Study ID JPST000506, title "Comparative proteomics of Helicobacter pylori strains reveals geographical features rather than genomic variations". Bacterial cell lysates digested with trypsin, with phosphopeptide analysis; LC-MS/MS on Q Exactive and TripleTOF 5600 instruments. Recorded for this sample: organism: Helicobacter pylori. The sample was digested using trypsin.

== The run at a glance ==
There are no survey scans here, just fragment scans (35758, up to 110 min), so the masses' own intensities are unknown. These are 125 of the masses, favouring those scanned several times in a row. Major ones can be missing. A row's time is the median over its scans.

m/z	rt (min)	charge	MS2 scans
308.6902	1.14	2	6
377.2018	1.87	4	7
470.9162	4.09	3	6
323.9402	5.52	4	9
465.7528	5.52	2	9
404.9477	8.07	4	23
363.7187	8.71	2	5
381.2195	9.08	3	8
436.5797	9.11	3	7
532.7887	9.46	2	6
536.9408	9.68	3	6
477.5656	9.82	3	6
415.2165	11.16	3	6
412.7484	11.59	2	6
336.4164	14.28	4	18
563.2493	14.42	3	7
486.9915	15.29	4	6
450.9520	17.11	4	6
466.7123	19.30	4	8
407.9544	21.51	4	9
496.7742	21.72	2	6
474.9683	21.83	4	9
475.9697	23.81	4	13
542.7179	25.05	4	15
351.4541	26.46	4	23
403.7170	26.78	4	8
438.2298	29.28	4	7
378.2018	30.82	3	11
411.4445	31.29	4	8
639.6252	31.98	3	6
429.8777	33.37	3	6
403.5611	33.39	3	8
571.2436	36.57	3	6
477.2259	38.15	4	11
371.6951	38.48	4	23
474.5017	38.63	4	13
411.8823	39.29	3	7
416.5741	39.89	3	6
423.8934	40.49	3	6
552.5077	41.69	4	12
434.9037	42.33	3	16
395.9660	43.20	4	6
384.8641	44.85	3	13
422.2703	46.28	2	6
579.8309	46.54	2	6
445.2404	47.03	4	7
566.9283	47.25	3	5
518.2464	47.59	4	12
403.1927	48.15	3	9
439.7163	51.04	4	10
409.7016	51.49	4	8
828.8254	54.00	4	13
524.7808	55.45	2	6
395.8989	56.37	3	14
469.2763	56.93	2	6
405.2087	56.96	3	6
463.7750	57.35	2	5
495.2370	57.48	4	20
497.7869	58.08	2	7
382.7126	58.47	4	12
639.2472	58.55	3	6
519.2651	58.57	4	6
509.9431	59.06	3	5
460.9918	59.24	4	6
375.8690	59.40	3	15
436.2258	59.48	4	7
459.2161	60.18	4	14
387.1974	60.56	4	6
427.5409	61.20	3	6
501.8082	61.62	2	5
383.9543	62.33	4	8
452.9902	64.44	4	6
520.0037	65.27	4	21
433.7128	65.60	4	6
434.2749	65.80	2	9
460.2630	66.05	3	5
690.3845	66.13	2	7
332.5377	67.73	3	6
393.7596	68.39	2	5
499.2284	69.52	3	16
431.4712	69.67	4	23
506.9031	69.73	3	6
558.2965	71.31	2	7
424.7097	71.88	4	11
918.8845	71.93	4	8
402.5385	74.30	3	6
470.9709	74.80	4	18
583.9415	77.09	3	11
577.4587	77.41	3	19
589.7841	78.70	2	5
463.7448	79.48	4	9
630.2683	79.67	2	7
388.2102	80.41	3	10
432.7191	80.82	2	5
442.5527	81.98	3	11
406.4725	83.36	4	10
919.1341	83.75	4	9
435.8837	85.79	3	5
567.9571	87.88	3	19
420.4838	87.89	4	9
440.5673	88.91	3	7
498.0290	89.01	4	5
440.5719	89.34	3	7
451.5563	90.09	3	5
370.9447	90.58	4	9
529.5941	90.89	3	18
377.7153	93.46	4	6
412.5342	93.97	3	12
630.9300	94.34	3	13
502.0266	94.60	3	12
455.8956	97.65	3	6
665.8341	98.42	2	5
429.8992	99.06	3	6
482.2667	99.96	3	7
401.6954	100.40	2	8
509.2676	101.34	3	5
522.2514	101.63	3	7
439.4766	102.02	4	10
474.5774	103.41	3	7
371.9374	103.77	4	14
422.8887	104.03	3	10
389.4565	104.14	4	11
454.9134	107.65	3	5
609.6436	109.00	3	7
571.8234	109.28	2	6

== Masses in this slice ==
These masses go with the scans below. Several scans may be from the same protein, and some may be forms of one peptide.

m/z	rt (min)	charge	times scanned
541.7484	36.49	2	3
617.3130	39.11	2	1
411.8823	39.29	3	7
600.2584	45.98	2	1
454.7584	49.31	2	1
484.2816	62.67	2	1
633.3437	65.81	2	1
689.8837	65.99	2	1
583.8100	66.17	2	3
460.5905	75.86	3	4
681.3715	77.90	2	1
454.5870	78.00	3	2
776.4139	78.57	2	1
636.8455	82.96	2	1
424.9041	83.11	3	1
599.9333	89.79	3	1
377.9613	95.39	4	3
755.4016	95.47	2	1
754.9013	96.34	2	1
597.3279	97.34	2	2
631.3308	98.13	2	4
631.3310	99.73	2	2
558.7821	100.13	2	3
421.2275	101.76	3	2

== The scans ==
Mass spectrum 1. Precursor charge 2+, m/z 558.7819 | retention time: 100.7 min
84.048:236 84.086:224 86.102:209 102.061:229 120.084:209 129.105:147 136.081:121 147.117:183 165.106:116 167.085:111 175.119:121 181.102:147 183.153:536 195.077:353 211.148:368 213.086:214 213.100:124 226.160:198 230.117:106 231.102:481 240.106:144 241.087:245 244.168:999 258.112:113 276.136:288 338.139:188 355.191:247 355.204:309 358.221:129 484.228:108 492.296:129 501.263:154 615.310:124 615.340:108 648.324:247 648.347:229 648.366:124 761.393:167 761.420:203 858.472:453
Peptide call: EEPLFQEPK - 0.99
Source protein: Uncharacterized protein (HPATCC43504_01296, A0AAD1DBX6)
Ions assigned: 120.08 imm F; 231.10 a2; 241.09 b2-H2O; 244.17 y2; 338.14 b3-H2O; 355.20 y3-H2O; 501.26 y4; 615.31 internal PLFQE; 648.32 y5; 761.42 y6; 858.47 y7

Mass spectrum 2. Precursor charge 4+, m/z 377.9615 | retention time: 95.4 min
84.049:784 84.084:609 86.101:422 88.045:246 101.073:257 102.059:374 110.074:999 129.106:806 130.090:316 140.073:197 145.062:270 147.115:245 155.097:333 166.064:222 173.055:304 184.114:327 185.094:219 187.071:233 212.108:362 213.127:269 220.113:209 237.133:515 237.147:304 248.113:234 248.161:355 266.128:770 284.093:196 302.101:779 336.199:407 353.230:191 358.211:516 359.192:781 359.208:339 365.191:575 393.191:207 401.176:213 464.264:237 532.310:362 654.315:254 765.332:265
Peptide call: DGEVVHQLVGVQTK - 0.90
Source protein: Thioredoxin (trxA, P66928)
Ions assigned: 110.07 imm H; 145.06 a2; 147.12 y1; 173.06 b2; 248.16 y2; 284.09 b3-H2O; 302.10 b3; 358.21 y3-H2O; 359.19 y3-NH3; 365.19 internal VHQ; 464.26 internal VVHQ; 532.31 y5

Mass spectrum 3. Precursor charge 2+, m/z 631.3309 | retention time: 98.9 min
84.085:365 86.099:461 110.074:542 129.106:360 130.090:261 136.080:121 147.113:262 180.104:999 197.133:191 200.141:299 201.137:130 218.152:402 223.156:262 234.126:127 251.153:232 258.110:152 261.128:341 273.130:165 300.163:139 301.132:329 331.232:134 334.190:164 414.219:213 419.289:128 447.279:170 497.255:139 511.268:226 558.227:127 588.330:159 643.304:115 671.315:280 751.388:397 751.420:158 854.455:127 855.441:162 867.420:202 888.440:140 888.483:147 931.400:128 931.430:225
Peptide call: LM(+15.99)LHYAGELAK - 0.99
Source protein: Urease subunit alpha (ureA, P14916)
Ions assigned: 86.10 imm L/I; 110.07 imm H; 147.11 y1; 218.15 y2; 261.13 b2; 331.23 y3; 511.27 b4; 588.33 y6; 751.39 y7; 888.44 y8; 931.43 b8

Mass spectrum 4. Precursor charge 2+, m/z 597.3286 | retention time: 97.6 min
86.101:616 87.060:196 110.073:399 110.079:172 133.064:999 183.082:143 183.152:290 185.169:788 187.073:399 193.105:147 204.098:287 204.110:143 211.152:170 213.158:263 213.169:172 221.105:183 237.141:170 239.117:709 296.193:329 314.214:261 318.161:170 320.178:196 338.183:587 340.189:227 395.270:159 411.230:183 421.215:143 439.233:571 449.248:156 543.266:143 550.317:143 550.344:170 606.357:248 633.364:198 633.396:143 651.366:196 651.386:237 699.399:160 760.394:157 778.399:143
Peptide call: LVTVHTPIEAN - 0.65
Source protein: Urease subunit alpha (ureA, P14916), if the peptide is right
Ions assigned: 110.07 imm H; 187.07 y2-NH3; 204.10 y2; 213.16 b2; 296.19 b3-H2O; 338.18 internal TVH; 340.19 internal PIE; 395.27 b4-H2O; 439.23 internal TVHT; 449.25 internal HTPI; 550.34 b5; 633.36 b6-H2O; 651.39 b6

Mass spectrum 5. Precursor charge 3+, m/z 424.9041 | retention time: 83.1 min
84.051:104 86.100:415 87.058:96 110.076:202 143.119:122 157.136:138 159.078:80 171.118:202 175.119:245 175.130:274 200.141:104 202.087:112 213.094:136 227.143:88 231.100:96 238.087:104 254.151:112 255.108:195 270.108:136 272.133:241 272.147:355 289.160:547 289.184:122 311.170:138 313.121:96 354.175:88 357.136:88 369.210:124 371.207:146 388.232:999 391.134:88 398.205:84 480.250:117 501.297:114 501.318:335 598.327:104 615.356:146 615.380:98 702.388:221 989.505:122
Peptide call: VAIGTESNLVNR - 0.99
Source protein: Quinolinate synthase (nadA, A0A377RYS7)
Ions assigned: 143.12 a2; 159.08 internal GT; 175.12 y1; 272.13 y2-NH3; 289.16 y2; 371.21 y3-NH3; 388.23 y3; 501.32 y4; 598.33 y5-NH3; 615.36 y5; 702.39 y6; 989.51 y9

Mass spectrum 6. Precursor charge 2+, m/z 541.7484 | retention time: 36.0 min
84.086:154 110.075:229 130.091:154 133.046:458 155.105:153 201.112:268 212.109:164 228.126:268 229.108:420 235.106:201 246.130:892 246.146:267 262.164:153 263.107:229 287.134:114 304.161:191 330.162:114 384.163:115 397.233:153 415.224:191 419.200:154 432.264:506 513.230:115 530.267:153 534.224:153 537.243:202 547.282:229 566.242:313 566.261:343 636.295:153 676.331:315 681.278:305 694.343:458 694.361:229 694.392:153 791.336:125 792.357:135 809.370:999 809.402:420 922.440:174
Peptide call: C(+57.02)LDFDREK - 0.98
Source protein: Urease subunit alpha (ureA, P14916)
Ions assigned: 246.13 a2; 415.22 y3-NH3; 419.20 internal FDR; 432.26 y3; 530.27 y4-NH3; 547.28 y4; 676.33 y5-H2O; 694.36 y5; 792.36 y6-NH3; 809.37 y6

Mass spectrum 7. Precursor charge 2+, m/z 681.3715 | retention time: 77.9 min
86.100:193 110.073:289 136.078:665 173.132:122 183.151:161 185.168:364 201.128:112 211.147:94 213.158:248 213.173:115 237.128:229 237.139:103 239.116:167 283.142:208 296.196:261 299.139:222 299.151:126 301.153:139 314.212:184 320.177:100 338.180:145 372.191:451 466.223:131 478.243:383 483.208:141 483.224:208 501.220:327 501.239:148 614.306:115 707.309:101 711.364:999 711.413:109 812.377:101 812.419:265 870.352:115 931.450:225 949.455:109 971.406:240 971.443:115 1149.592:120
Peptide call: LVTVHTPIEAN(-17.03)GK - 0.65
Source protein: Urease subunit alpha (ureA, P14916), if the peptide is right
Ions assigned: 110.07 imm H; 183.15 internal PI-CO; 185.17 a2; 211.15 internal PI; 213.16 b2; 239.12 internal HT; 283.14 y3-H2O; 296.20 b3-H2O; 299.15 y6-NH3++; 301.15 y3; 314.21 b3; 372.19 y4; 483.22 y5-H2O; 501.24 y5; 614.31 y6; 711.36 y7; 812.42 y8; 931.45 y9-H2O; 1149.59 y11

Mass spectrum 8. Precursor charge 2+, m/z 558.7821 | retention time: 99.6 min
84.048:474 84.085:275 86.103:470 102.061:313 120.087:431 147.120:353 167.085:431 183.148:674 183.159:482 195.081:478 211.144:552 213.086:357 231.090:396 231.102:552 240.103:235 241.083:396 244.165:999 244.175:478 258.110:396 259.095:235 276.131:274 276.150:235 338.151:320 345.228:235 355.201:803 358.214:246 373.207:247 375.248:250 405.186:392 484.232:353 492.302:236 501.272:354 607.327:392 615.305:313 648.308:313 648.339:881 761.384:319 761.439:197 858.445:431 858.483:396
The same precursor as scan 1. The peaks in common include that scan's y2, y4, y5 and y7.
Peptide call: EEPLFQEPK - 0.99
Source protein: Uncharacterized protein (HPATCC43504_01296, A0AAD1DBX6)
Ions assigned: 231.10 a2; 241.08 b2-H2O; 244.17 y2; 259.10 b2; 355.20 y3-H2O; 358.21 internal PLF; 373.21 y3; 484.23 y4-NH3; 501.27 y4; 648.34 y5; 761.44 y6; 858.48 y7

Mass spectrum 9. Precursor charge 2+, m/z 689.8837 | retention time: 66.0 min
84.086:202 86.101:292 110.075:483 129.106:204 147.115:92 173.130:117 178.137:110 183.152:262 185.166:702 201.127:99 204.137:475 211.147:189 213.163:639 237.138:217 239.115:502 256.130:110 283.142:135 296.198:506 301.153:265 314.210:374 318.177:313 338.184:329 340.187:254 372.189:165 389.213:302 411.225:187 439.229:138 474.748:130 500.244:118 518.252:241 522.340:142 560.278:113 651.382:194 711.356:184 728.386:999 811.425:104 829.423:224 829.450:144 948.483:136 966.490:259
Peptide call: LVTVHTPIEANGK - 0.99
Source protein: Urease subunit alpha (ureA, P14916)
Ions assigned: 147.12 y1; 185.17 a2; 204.14 y2; 213.16 b2; 239.12 internal HT; 296.20 b3-H2O; 301.15 y3-NH3; 314.21 b3; 318.18 y3; 338.18 internal TVH; 340.19 internal PIE; 372.19 y4-NH3; 389.21 y4; 411.23 internal PIEA; 439.23 internal TVHT; 474.75 y9-H2O++; 500.24 y5-H2O; 518.25 y5; 651.38 b6; 711.36 y7-NH3; 728.39 y7; 811.43 y8-H2O; 829.45 y8; 948.48 y9-H2O; 966.49 y9

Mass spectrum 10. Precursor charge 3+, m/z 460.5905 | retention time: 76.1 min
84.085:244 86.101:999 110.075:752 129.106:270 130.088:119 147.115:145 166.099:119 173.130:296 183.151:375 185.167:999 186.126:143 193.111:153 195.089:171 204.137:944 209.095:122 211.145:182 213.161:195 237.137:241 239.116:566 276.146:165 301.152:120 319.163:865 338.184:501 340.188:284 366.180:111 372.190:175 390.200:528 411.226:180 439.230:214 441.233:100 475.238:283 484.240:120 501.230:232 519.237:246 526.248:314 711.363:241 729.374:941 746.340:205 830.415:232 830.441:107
Against scan 9, this peptide measures about 1.00 Da heavier. Recurring here: that scan's b2, y1 and y2. Shifted by that mass: scan 9's y4 to 390.20, y5 to 519.24, y7 to 729.37.
Peptide call: LVTVHTPIEAN(+0.98)GK - 0.99
Source protein: Urease subunit alpha (ureA, P14916)
Ions assigned: 130.09 y1-NH3; 147.12 y1; 183.15 internal PI-CO; 185.17 a2; 186.13 y2-H2O; 204.14 y2; 211.15 internal PI; 213.16 b2; 237.14 internal VH; 239.12 internal HT; 301.15 y3-H2O; 319.16 y3; 338.18 internal TVH; 340.19 internal PIE; 372.19 y4-H2O; 390.20 y4; 411.23 internal PIEA; 439.23 internal TVHT; 441.23 internal TPIE; 475.24 y9-H2O++; 484.24 y9++; 501.23 y5-H2O; 519.24 y5; 711.36 y7-H2O; 729.37 y7; 830.42 y8

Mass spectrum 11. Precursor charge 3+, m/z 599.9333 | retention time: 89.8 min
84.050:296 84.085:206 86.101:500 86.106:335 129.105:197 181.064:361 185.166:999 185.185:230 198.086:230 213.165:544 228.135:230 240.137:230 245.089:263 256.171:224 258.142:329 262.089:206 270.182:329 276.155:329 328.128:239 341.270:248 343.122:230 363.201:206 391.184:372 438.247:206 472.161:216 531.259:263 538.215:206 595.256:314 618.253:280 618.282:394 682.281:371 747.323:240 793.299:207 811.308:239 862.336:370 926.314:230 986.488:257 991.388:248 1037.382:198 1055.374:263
Peptide call: LVGVLNM(+15.99)EDESGM(+15.99)DEK - 0.90
Source protein: Inorganic pyrophosphatase (ppa, P56153)
Ions assigned: 185.17 a2; 258.14 y2-H2O; 270.18 b3; 276.16 y2; 391.18 y3; 538.22 y4; 682.28 y6; 793.30 y7-H2O; 811.31 y7; 862.34 y8-CH4SO; 991.39 y9-CH4SO; 1037.38 y9-H2O; 1055.37 y9

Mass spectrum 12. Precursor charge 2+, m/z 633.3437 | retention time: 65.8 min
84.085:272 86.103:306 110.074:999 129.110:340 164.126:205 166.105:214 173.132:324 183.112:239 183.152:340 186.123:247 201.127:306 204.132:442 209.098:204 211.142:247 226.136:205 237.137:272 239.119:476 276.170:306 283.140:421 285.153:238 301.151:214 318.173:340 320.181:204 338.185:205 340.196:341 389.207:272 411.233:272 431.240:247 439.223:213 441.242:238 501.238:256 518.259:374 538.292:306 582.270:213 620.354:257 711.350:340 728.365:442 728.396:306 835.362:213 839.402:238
Relative to scan 9, the neutral mass is about 113.08 Da lighter. Shared peaks include scan 9's y2, y3, y4, y5 and y7. Shifted by that mass: scan 9's b3 to 201.13 (b2 here), b6 to 538.29 (b5 here).
Peptide call: VTVHTPIEANGK - 0.98
Source protein: Urease subunit alpha (ureA, P14916)
Ions assigned: 110.07 imm H; 173.13 a2; 183.11 b2-H2O; 186.12 y2-H2O; 201.13 b2; 204.13 y2; 301.15 y3-NH3; 318.17 y3; 389.21 y4; 439.22 internal TVHT; 501.24 y5-NH3; 518.26 y5; 538.29 b5; 711.35 y7-NH3; 728.40 y7

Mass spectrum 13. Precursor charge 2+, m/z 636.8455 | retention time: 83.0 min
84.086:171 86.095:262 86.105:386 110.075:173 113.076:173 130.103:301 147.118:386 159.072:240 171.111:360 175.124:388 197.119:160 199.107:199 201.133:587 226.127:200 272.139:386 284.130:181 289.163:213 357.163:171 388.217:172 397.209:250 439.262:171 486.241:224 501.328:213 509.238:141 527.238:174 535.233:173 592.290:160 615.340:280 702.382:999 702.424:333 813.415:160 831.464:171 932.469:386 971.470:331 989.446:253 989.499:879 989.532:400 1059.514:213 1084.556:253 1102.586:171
Same neutral mass as scan 5, in a different charge state and at about the same time. The peaks in common include that scan's y2, y6 and y9.
Peptide call: VAIGTESNLVNR - 0.90
Source protein: Quinolinate synthase (nadA, A0A377RYS7)
Ions assigned: 86.10 imm L/I; 171.11 b2; 272.14 y2-NH3; 289.16 y2; 486.24 y9-H2O++; 702.38 y6; 813.42 y7-H2O; 932.47 y8; 971.47 y9-H2O; 989.50 y9; 1084.56 y10-H2O; 1102.59 y10

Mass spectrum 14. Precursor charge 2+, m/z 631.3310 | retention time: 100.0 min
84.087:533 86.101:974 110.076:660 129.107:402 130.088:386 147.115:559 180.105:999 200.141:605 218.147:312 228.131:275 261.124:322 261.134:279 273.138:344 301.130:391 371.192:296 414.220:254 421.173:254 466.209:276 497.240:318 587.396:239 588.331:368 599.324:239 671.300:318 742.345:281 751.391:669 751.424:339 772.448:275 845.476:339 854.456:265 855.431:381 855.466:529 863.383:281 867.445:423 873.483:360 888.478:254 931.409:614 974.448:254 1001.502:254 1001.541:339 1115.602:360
Same precursor as scan 3. Shared peaks include that scan's b2, b8, y1, y2, y6 and y7.
Peptide call: LM(+15.99)LHYAGELAK - 0.99
Source protein: Urease subunit alpha (ureA, P14916)
Ions assigned: 130.09 y1-NH3; 147.12 y1; 218.15 y2; 261.12 b2; 466.21 b8++; 588.33 y6; 751.39 y7; 931.41 b8; 1001.54 y9

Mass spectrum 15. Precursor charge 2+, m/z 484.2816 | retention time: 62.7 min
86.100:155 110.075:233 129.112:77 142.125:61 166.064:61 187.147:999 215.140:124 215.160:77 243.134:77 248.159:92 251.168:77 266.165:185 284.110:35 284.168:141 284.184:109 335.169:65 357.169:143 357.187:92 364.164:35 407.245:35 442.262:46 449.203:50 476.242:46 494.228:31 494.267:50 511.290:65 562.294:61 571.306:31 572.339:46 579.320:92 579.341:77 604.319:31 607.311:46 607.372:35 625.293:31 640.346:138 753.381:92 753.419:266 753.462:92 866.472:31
Peptide call: TILENLHK - 0.99
Source protein: Uncharacterized protein (HPATCC43504_01296, A0AAD1DBX6)
Ions assigned: 187.15 a2; 215.14 b2; 243.13 internal LE; 284.17 y2; 494.27 y4-NH3; 511.29 y4; 571.31 b5; 640.35 y5; 753.42 y6

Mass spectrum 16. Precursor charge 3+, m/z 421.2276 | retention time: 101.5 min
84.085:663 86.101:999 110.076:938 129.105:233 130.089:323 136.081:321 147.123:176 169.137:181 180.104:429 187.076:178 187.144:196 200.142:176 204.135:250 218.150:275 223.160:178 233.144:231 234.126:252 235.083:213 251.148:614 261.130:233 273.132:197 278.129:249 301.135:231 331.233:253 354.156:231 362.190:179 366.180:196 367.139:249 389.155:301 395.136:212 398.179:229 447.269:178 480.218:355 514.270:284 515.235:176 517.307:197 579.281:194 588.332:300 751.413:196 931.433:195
The same neutral mass as scan 14, in a different charge state, but 2 min later. The peaks in common include scan 14's b2, y2 and y6.
Peptide call: LM(+15.99)LHYAGELAK - 0.90
Source protein: Urease subunit alpha (ureA, P14916)
Ions assigned: 200.14 y2-H2O; 218.15 y2; 261.13 b2; 331.23 y3; 447.27 b4-CH4SO; 517.31 y5; 588.33 y6; 751.41 y7; 931.43 b8

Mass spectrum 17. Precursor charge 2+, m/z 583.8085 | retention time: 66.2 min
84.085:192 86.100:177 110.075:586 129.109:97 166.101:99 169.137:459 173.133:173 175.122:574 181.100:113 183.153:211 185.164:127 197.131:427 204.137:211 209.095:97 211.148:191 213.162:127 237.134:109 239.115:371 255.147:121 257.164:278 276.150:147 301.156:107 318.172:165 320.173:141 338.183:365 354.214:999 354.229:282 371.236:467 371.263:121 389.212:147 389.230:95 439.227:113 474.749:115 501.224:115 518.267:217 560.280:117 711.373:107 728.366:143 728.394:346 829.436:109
Compared with scan 12, the neutral mass is about 99.07 Da lighter. The peaks in common include that scan's y2, y3, y4 and y7. Moved by the same mass: that scan's b5 to 439.23 (b4 here).
Peptide call: TVHTPIEANGK - 0.99
Source protein: Urease subunit alpha (ureA, P14916)
Ions assigned: 204.14 y2; 301.16 y3-NH3; 318.17 y3; 320.17 b3-H2O; 338.18 b3; 389.21 y4; 439.23 b4; 474.75 y9-H2O++; 501.22 y5-NH3; 518.27 b5-H2O; 711.37 y7-NH3; 728.39 y7; 829.44 y8

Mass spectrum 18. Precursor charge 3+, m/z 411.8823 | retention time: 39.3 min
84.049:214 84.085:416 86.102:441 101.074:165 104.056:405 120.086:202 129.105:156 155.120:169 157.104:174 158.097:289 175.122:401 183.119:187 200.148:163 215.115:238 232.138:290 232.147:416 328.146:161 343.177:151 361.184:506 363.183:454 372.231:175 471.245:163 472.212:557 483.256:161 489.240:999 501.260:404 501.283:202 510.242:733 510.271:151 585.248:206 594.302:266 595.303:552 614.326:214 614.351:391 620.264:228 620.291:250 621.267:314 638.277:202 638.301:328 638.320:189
Peptide call: KTAAELMQEGR - 0.99
Source protein: Urease subunit alpha (ureA, P14916)
Ions assigned: 104.06 imm M; 215.12 y2-NH3; 232.14 y2; 343.18 y3-H2O; 361.18 y3; 372.23 b4; 472.21 y4-NH3; 483.26 b5-H2O; 489.24 y4; 501.26 b5; 614.35 b6; 620.29 y5

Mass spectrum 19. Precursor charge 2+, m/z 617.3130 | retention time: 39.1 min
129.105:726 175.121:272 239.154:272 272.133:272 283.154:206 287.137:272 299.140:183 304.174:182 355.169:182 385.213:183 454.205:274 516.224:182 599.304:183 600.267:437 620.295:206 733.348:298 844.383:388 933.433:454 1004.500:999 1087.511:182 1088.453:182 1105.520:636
Peptide call: KTAAELMQEGR - 0.90
Source protein: Urease subunit alpha (ureA, P14916)
Ions assigned: 175.12 y1; 844.38 y7-H2O; 933.43 y8; 1004.50 y9; 1087.51 y10-H2O; 1105.52 y10

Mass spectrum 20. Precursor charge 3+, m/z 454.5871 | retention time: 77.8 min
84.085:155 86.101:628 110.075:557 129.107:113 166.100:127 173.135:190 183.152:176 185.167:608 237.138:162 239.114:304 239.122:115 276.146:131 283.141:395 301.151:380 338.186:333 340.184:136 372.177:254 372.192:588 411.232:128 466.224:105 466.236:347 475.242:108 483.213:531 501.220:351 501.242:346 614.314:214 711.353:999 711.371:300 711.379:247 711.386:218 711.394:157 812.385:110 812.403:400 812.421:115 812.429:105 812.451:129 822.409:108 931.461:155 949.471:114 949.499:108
Against scan 9, the neutral mass is about 17.01 Da lighter. Moved by the same mass: that scan's y4 to 372.19, y7 to 711.37, y8 to 812.42, y9 to 949.47.
Peptide call: LVTVHTPIEAN(-17.03)GK - 0.75
Source protein: Urease subunit alpha (ureA, P14916), if the peptide is right
Ions assigned: 185.17 a2; 283.14 y3-H2O; 301.15 y3; 338.19 internal TVH; 372.19 y4; 466.24 y9-H2O++; 475.24 y9++; 483.21 y5-H2O; 501.22 y5; 614.31 y6; 711.37 y7; 812.42 y8; 931.46 y9-H2O; 949.47 y9

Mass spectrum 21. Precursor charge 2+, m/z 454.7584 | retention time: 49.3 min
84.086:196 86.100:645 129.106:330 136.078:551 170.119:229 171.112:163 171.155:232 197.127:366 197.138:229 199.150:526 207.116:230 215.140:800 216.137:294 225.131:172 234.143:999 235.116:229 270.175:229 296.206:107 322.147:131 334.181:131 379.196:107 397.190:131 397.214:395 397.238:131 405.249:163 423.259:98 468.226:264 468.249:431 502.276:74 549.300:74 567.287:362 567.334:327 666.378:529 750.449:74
Peptide call: EIVVAYSK - 0.98
Source protein: Aminodeoxyfutalosine nucleosidase (mtnN, A0AAE7AMQ0)
Ions assigned: 136.08 imm Y; 171.11 internal VA; 215.14 a2; 216.14 y2-H2O; 234.14 y2; 379.20 y3-H2O; 397.21 y3; 423.26 b4-H2O; 468.25 y4; 549.30 y5-H2O; 666.38 y6

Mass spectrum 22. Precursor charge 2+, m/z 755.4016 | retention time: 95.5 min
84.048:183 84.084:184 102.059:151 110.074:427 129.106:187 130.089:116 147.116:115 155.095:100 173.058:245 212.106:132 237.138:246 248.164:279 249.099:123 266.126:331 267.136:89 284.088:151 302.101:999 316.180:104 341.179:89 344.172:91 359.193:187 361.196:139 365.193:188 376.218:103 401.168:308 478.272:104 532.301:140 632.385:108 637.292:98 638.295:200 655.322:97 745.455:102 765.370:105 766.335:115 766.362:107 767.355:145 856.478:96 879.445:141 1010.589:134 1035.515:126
Against scan 2, the neutral mass is about 0.97 Da heavier. Shared peaks include that scan's b2, b3, y2 and y5.
Peptide call: DGEVVHQ(+0.98)LVGVQTK - 0.80; or DGEVVHQLVGVQTK selected as M+1 - 0.05
Source protein: Thioredoxin (trxA, P66928)
Ions assigned, taking the likeliest candidate: 110.07 imm H; 130.09 y1-NH3; 173.06 b2; 248.16 y2; 284.09 b3-H2O; 302.10 b3; 359.19 y3-NH3; 376.22 y3; 401.17 b4; 532.30 y5; 637.29 b6; 766.34 b7; 856.48 y8-NH3; 1035.52 b10

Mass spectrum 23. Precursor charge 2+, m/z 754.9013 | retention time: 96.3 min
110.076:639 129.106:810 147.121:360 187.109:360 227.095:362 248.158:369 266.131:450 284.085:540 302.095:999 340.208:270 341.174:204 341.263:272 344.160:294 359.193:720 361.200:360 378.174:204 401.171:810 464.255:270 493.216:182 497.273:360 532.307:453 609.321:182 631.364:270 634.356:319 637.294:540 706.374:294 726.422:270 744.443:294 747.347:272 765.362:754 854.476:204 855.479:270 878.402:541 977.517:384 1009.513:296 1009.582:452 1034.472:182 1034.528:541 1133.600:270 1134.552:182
Same neutral mass as scan 2, in a different charge state. The peaks in common include scan 2's b3, y2 and y5.
Peptide call: DGEVVHQLVGVQTK - 0.99
Source protein: Thioredoxin (trxA, P66928)
Ions assigned: 248.16 y2; 284.09 b3-H2O; 302.10 b3; 359.19 y3-NH3; 401.17 b4; 532.31 y5; 637.29 b6; 747.35 b7-H2O; 765.36 b7; 855.48 y8-NH3; 977.52 b9; 1009.58 y9; 1034.53 b10; 1133.60 b11

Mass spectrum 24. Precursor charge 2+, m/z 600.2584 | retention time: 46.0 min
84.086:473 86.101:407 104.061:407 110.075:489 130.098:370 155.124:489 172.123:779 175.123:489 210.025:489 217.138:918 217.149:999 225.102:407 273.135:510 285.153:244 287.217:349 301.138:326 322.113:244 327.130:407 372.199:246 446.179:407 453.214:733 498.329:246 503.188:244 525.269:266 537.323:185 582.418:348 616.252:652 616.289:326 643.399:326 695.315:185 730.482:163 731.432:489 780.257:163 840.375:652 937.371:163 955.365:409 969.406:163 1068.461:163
Peptide call: MIDSHYYDR - 0.90
Source protein: Quinolinate synthase (nadA, A0A377RYS7)
Ions assigned: 217.14 a2; 453.21 y3; 840.38 y6; 937.37 y7-H2O; 1068.46 y8

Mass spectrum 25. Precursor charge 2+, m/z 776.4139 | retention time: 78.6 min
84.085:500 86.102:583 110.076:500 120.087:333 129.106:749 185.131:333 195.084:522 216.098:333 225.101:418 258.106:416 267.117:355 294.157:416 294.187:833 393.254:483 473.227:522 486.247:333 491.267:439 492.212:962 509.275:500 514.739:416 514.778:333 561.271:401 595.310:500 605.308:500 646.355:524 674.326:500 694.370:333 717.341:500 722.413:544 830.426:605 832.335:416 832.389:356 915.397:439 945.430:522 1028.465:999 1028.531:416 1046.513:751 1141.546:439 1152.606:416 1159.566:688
Peptide call: IAQSHHGVDTLVFK - 0.99
Source protein: Flagellar biosynthesis protein FlhF (flhF, O25679)
Ions assigned: 185.13 b2; 294.16 internal HGV; 294.19 y2; 393.25 y3; 473.23 b9++; 514.74 b10-H2O++; 674.33 b6; 694.37 b13-H2O++; 722.41 y6; 830.43 b8; 1046.51 b10; 1152.61 y10; 1159.57 b11

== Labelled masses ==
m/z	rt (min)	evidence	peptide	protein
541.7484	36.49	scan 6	C(+57.02)LDFDREK	ureA
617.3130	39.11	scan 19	KTAAELMQEGR	ureA
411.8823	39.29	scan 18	KTAAELMQEGR	ureA
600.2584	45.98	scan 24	MIDSHYYDR	nadA
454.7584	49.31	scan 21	EIVVAYSK	mtnN
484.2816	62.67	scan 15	TILENLHK	Uncharacterized protein (A0AAD1DBX6)
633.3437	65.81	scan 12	VTVHTPIEANGK	ureA
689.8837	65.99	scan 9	LVTVHTPIEANGK	ureA
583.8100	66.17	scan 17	TVHTPIEANGK	ureA
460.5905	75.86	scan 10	LVTVHTPIEAN(+0.98)GK	ureA
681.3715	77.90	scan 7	LVTVHTPIEAN(-17.03)GK (uncertain)	ureA, if the peptide is right
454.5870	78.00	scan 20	LVTVHTPIEAN(-17.03)GK (uncertain)	ureA, if the peptide is right
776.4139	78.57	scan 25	IAQSHHGVDTLVFK	flhF
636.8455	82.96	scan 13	VAIGTESNLVNR	nadA
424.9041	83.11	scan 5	VAIGTESNLVNR	nadA
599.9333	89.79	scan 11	LVGVLNM(+15.99)EDESGM(+15.99)DEK	ppa
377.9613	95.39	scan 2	DGEVVHQLVGVQTK	trxA
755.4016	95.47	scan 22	DGEVVHQ(+0.98)LVGVQTK (uncertain)	trxA
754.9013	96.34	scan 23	DGEVVHQLVGVQTK	trxA
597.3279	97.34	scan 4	LVTVHTPIEAN (uncertain)	ureA, if the peptide is right
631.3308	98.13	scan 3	LM(+15.99)LHYAGELAK	ureA
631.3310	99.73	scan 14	LM(+15.99)LHYAGELAK	ureA
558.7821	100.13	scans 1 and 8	EEPLFQEPK	Uncharacterized protein (A0AAD1DBX6)
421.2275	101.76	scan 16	LM(+15.99)LHYAGELAK	ureA

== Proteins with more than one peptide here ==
- Scans 1, 8 and 15: 2 peptides of Uncharacterized protein (HPATCC43504_01296, A0AAD1DBX6). These scans cover residues 122-130 and 154-161 of its 162 residues.
- Scans 3, 6, 9, 10, 12, 14, 16, 17, 18 and 19: 6 peptides of Urease subunit alpha (ureA, P14916). These scans cover residues 11-21, 52-62, 93-105 and 153-160 of its 238 residues. Scans 4, 7 and 20 may belong here too.
- Scans 5, 13 and 24: 2 peptides of Quinolinate synthase (nadA, A0A377RYS7). These scans cover residues 91-99 and 257-268 of its 336 residues.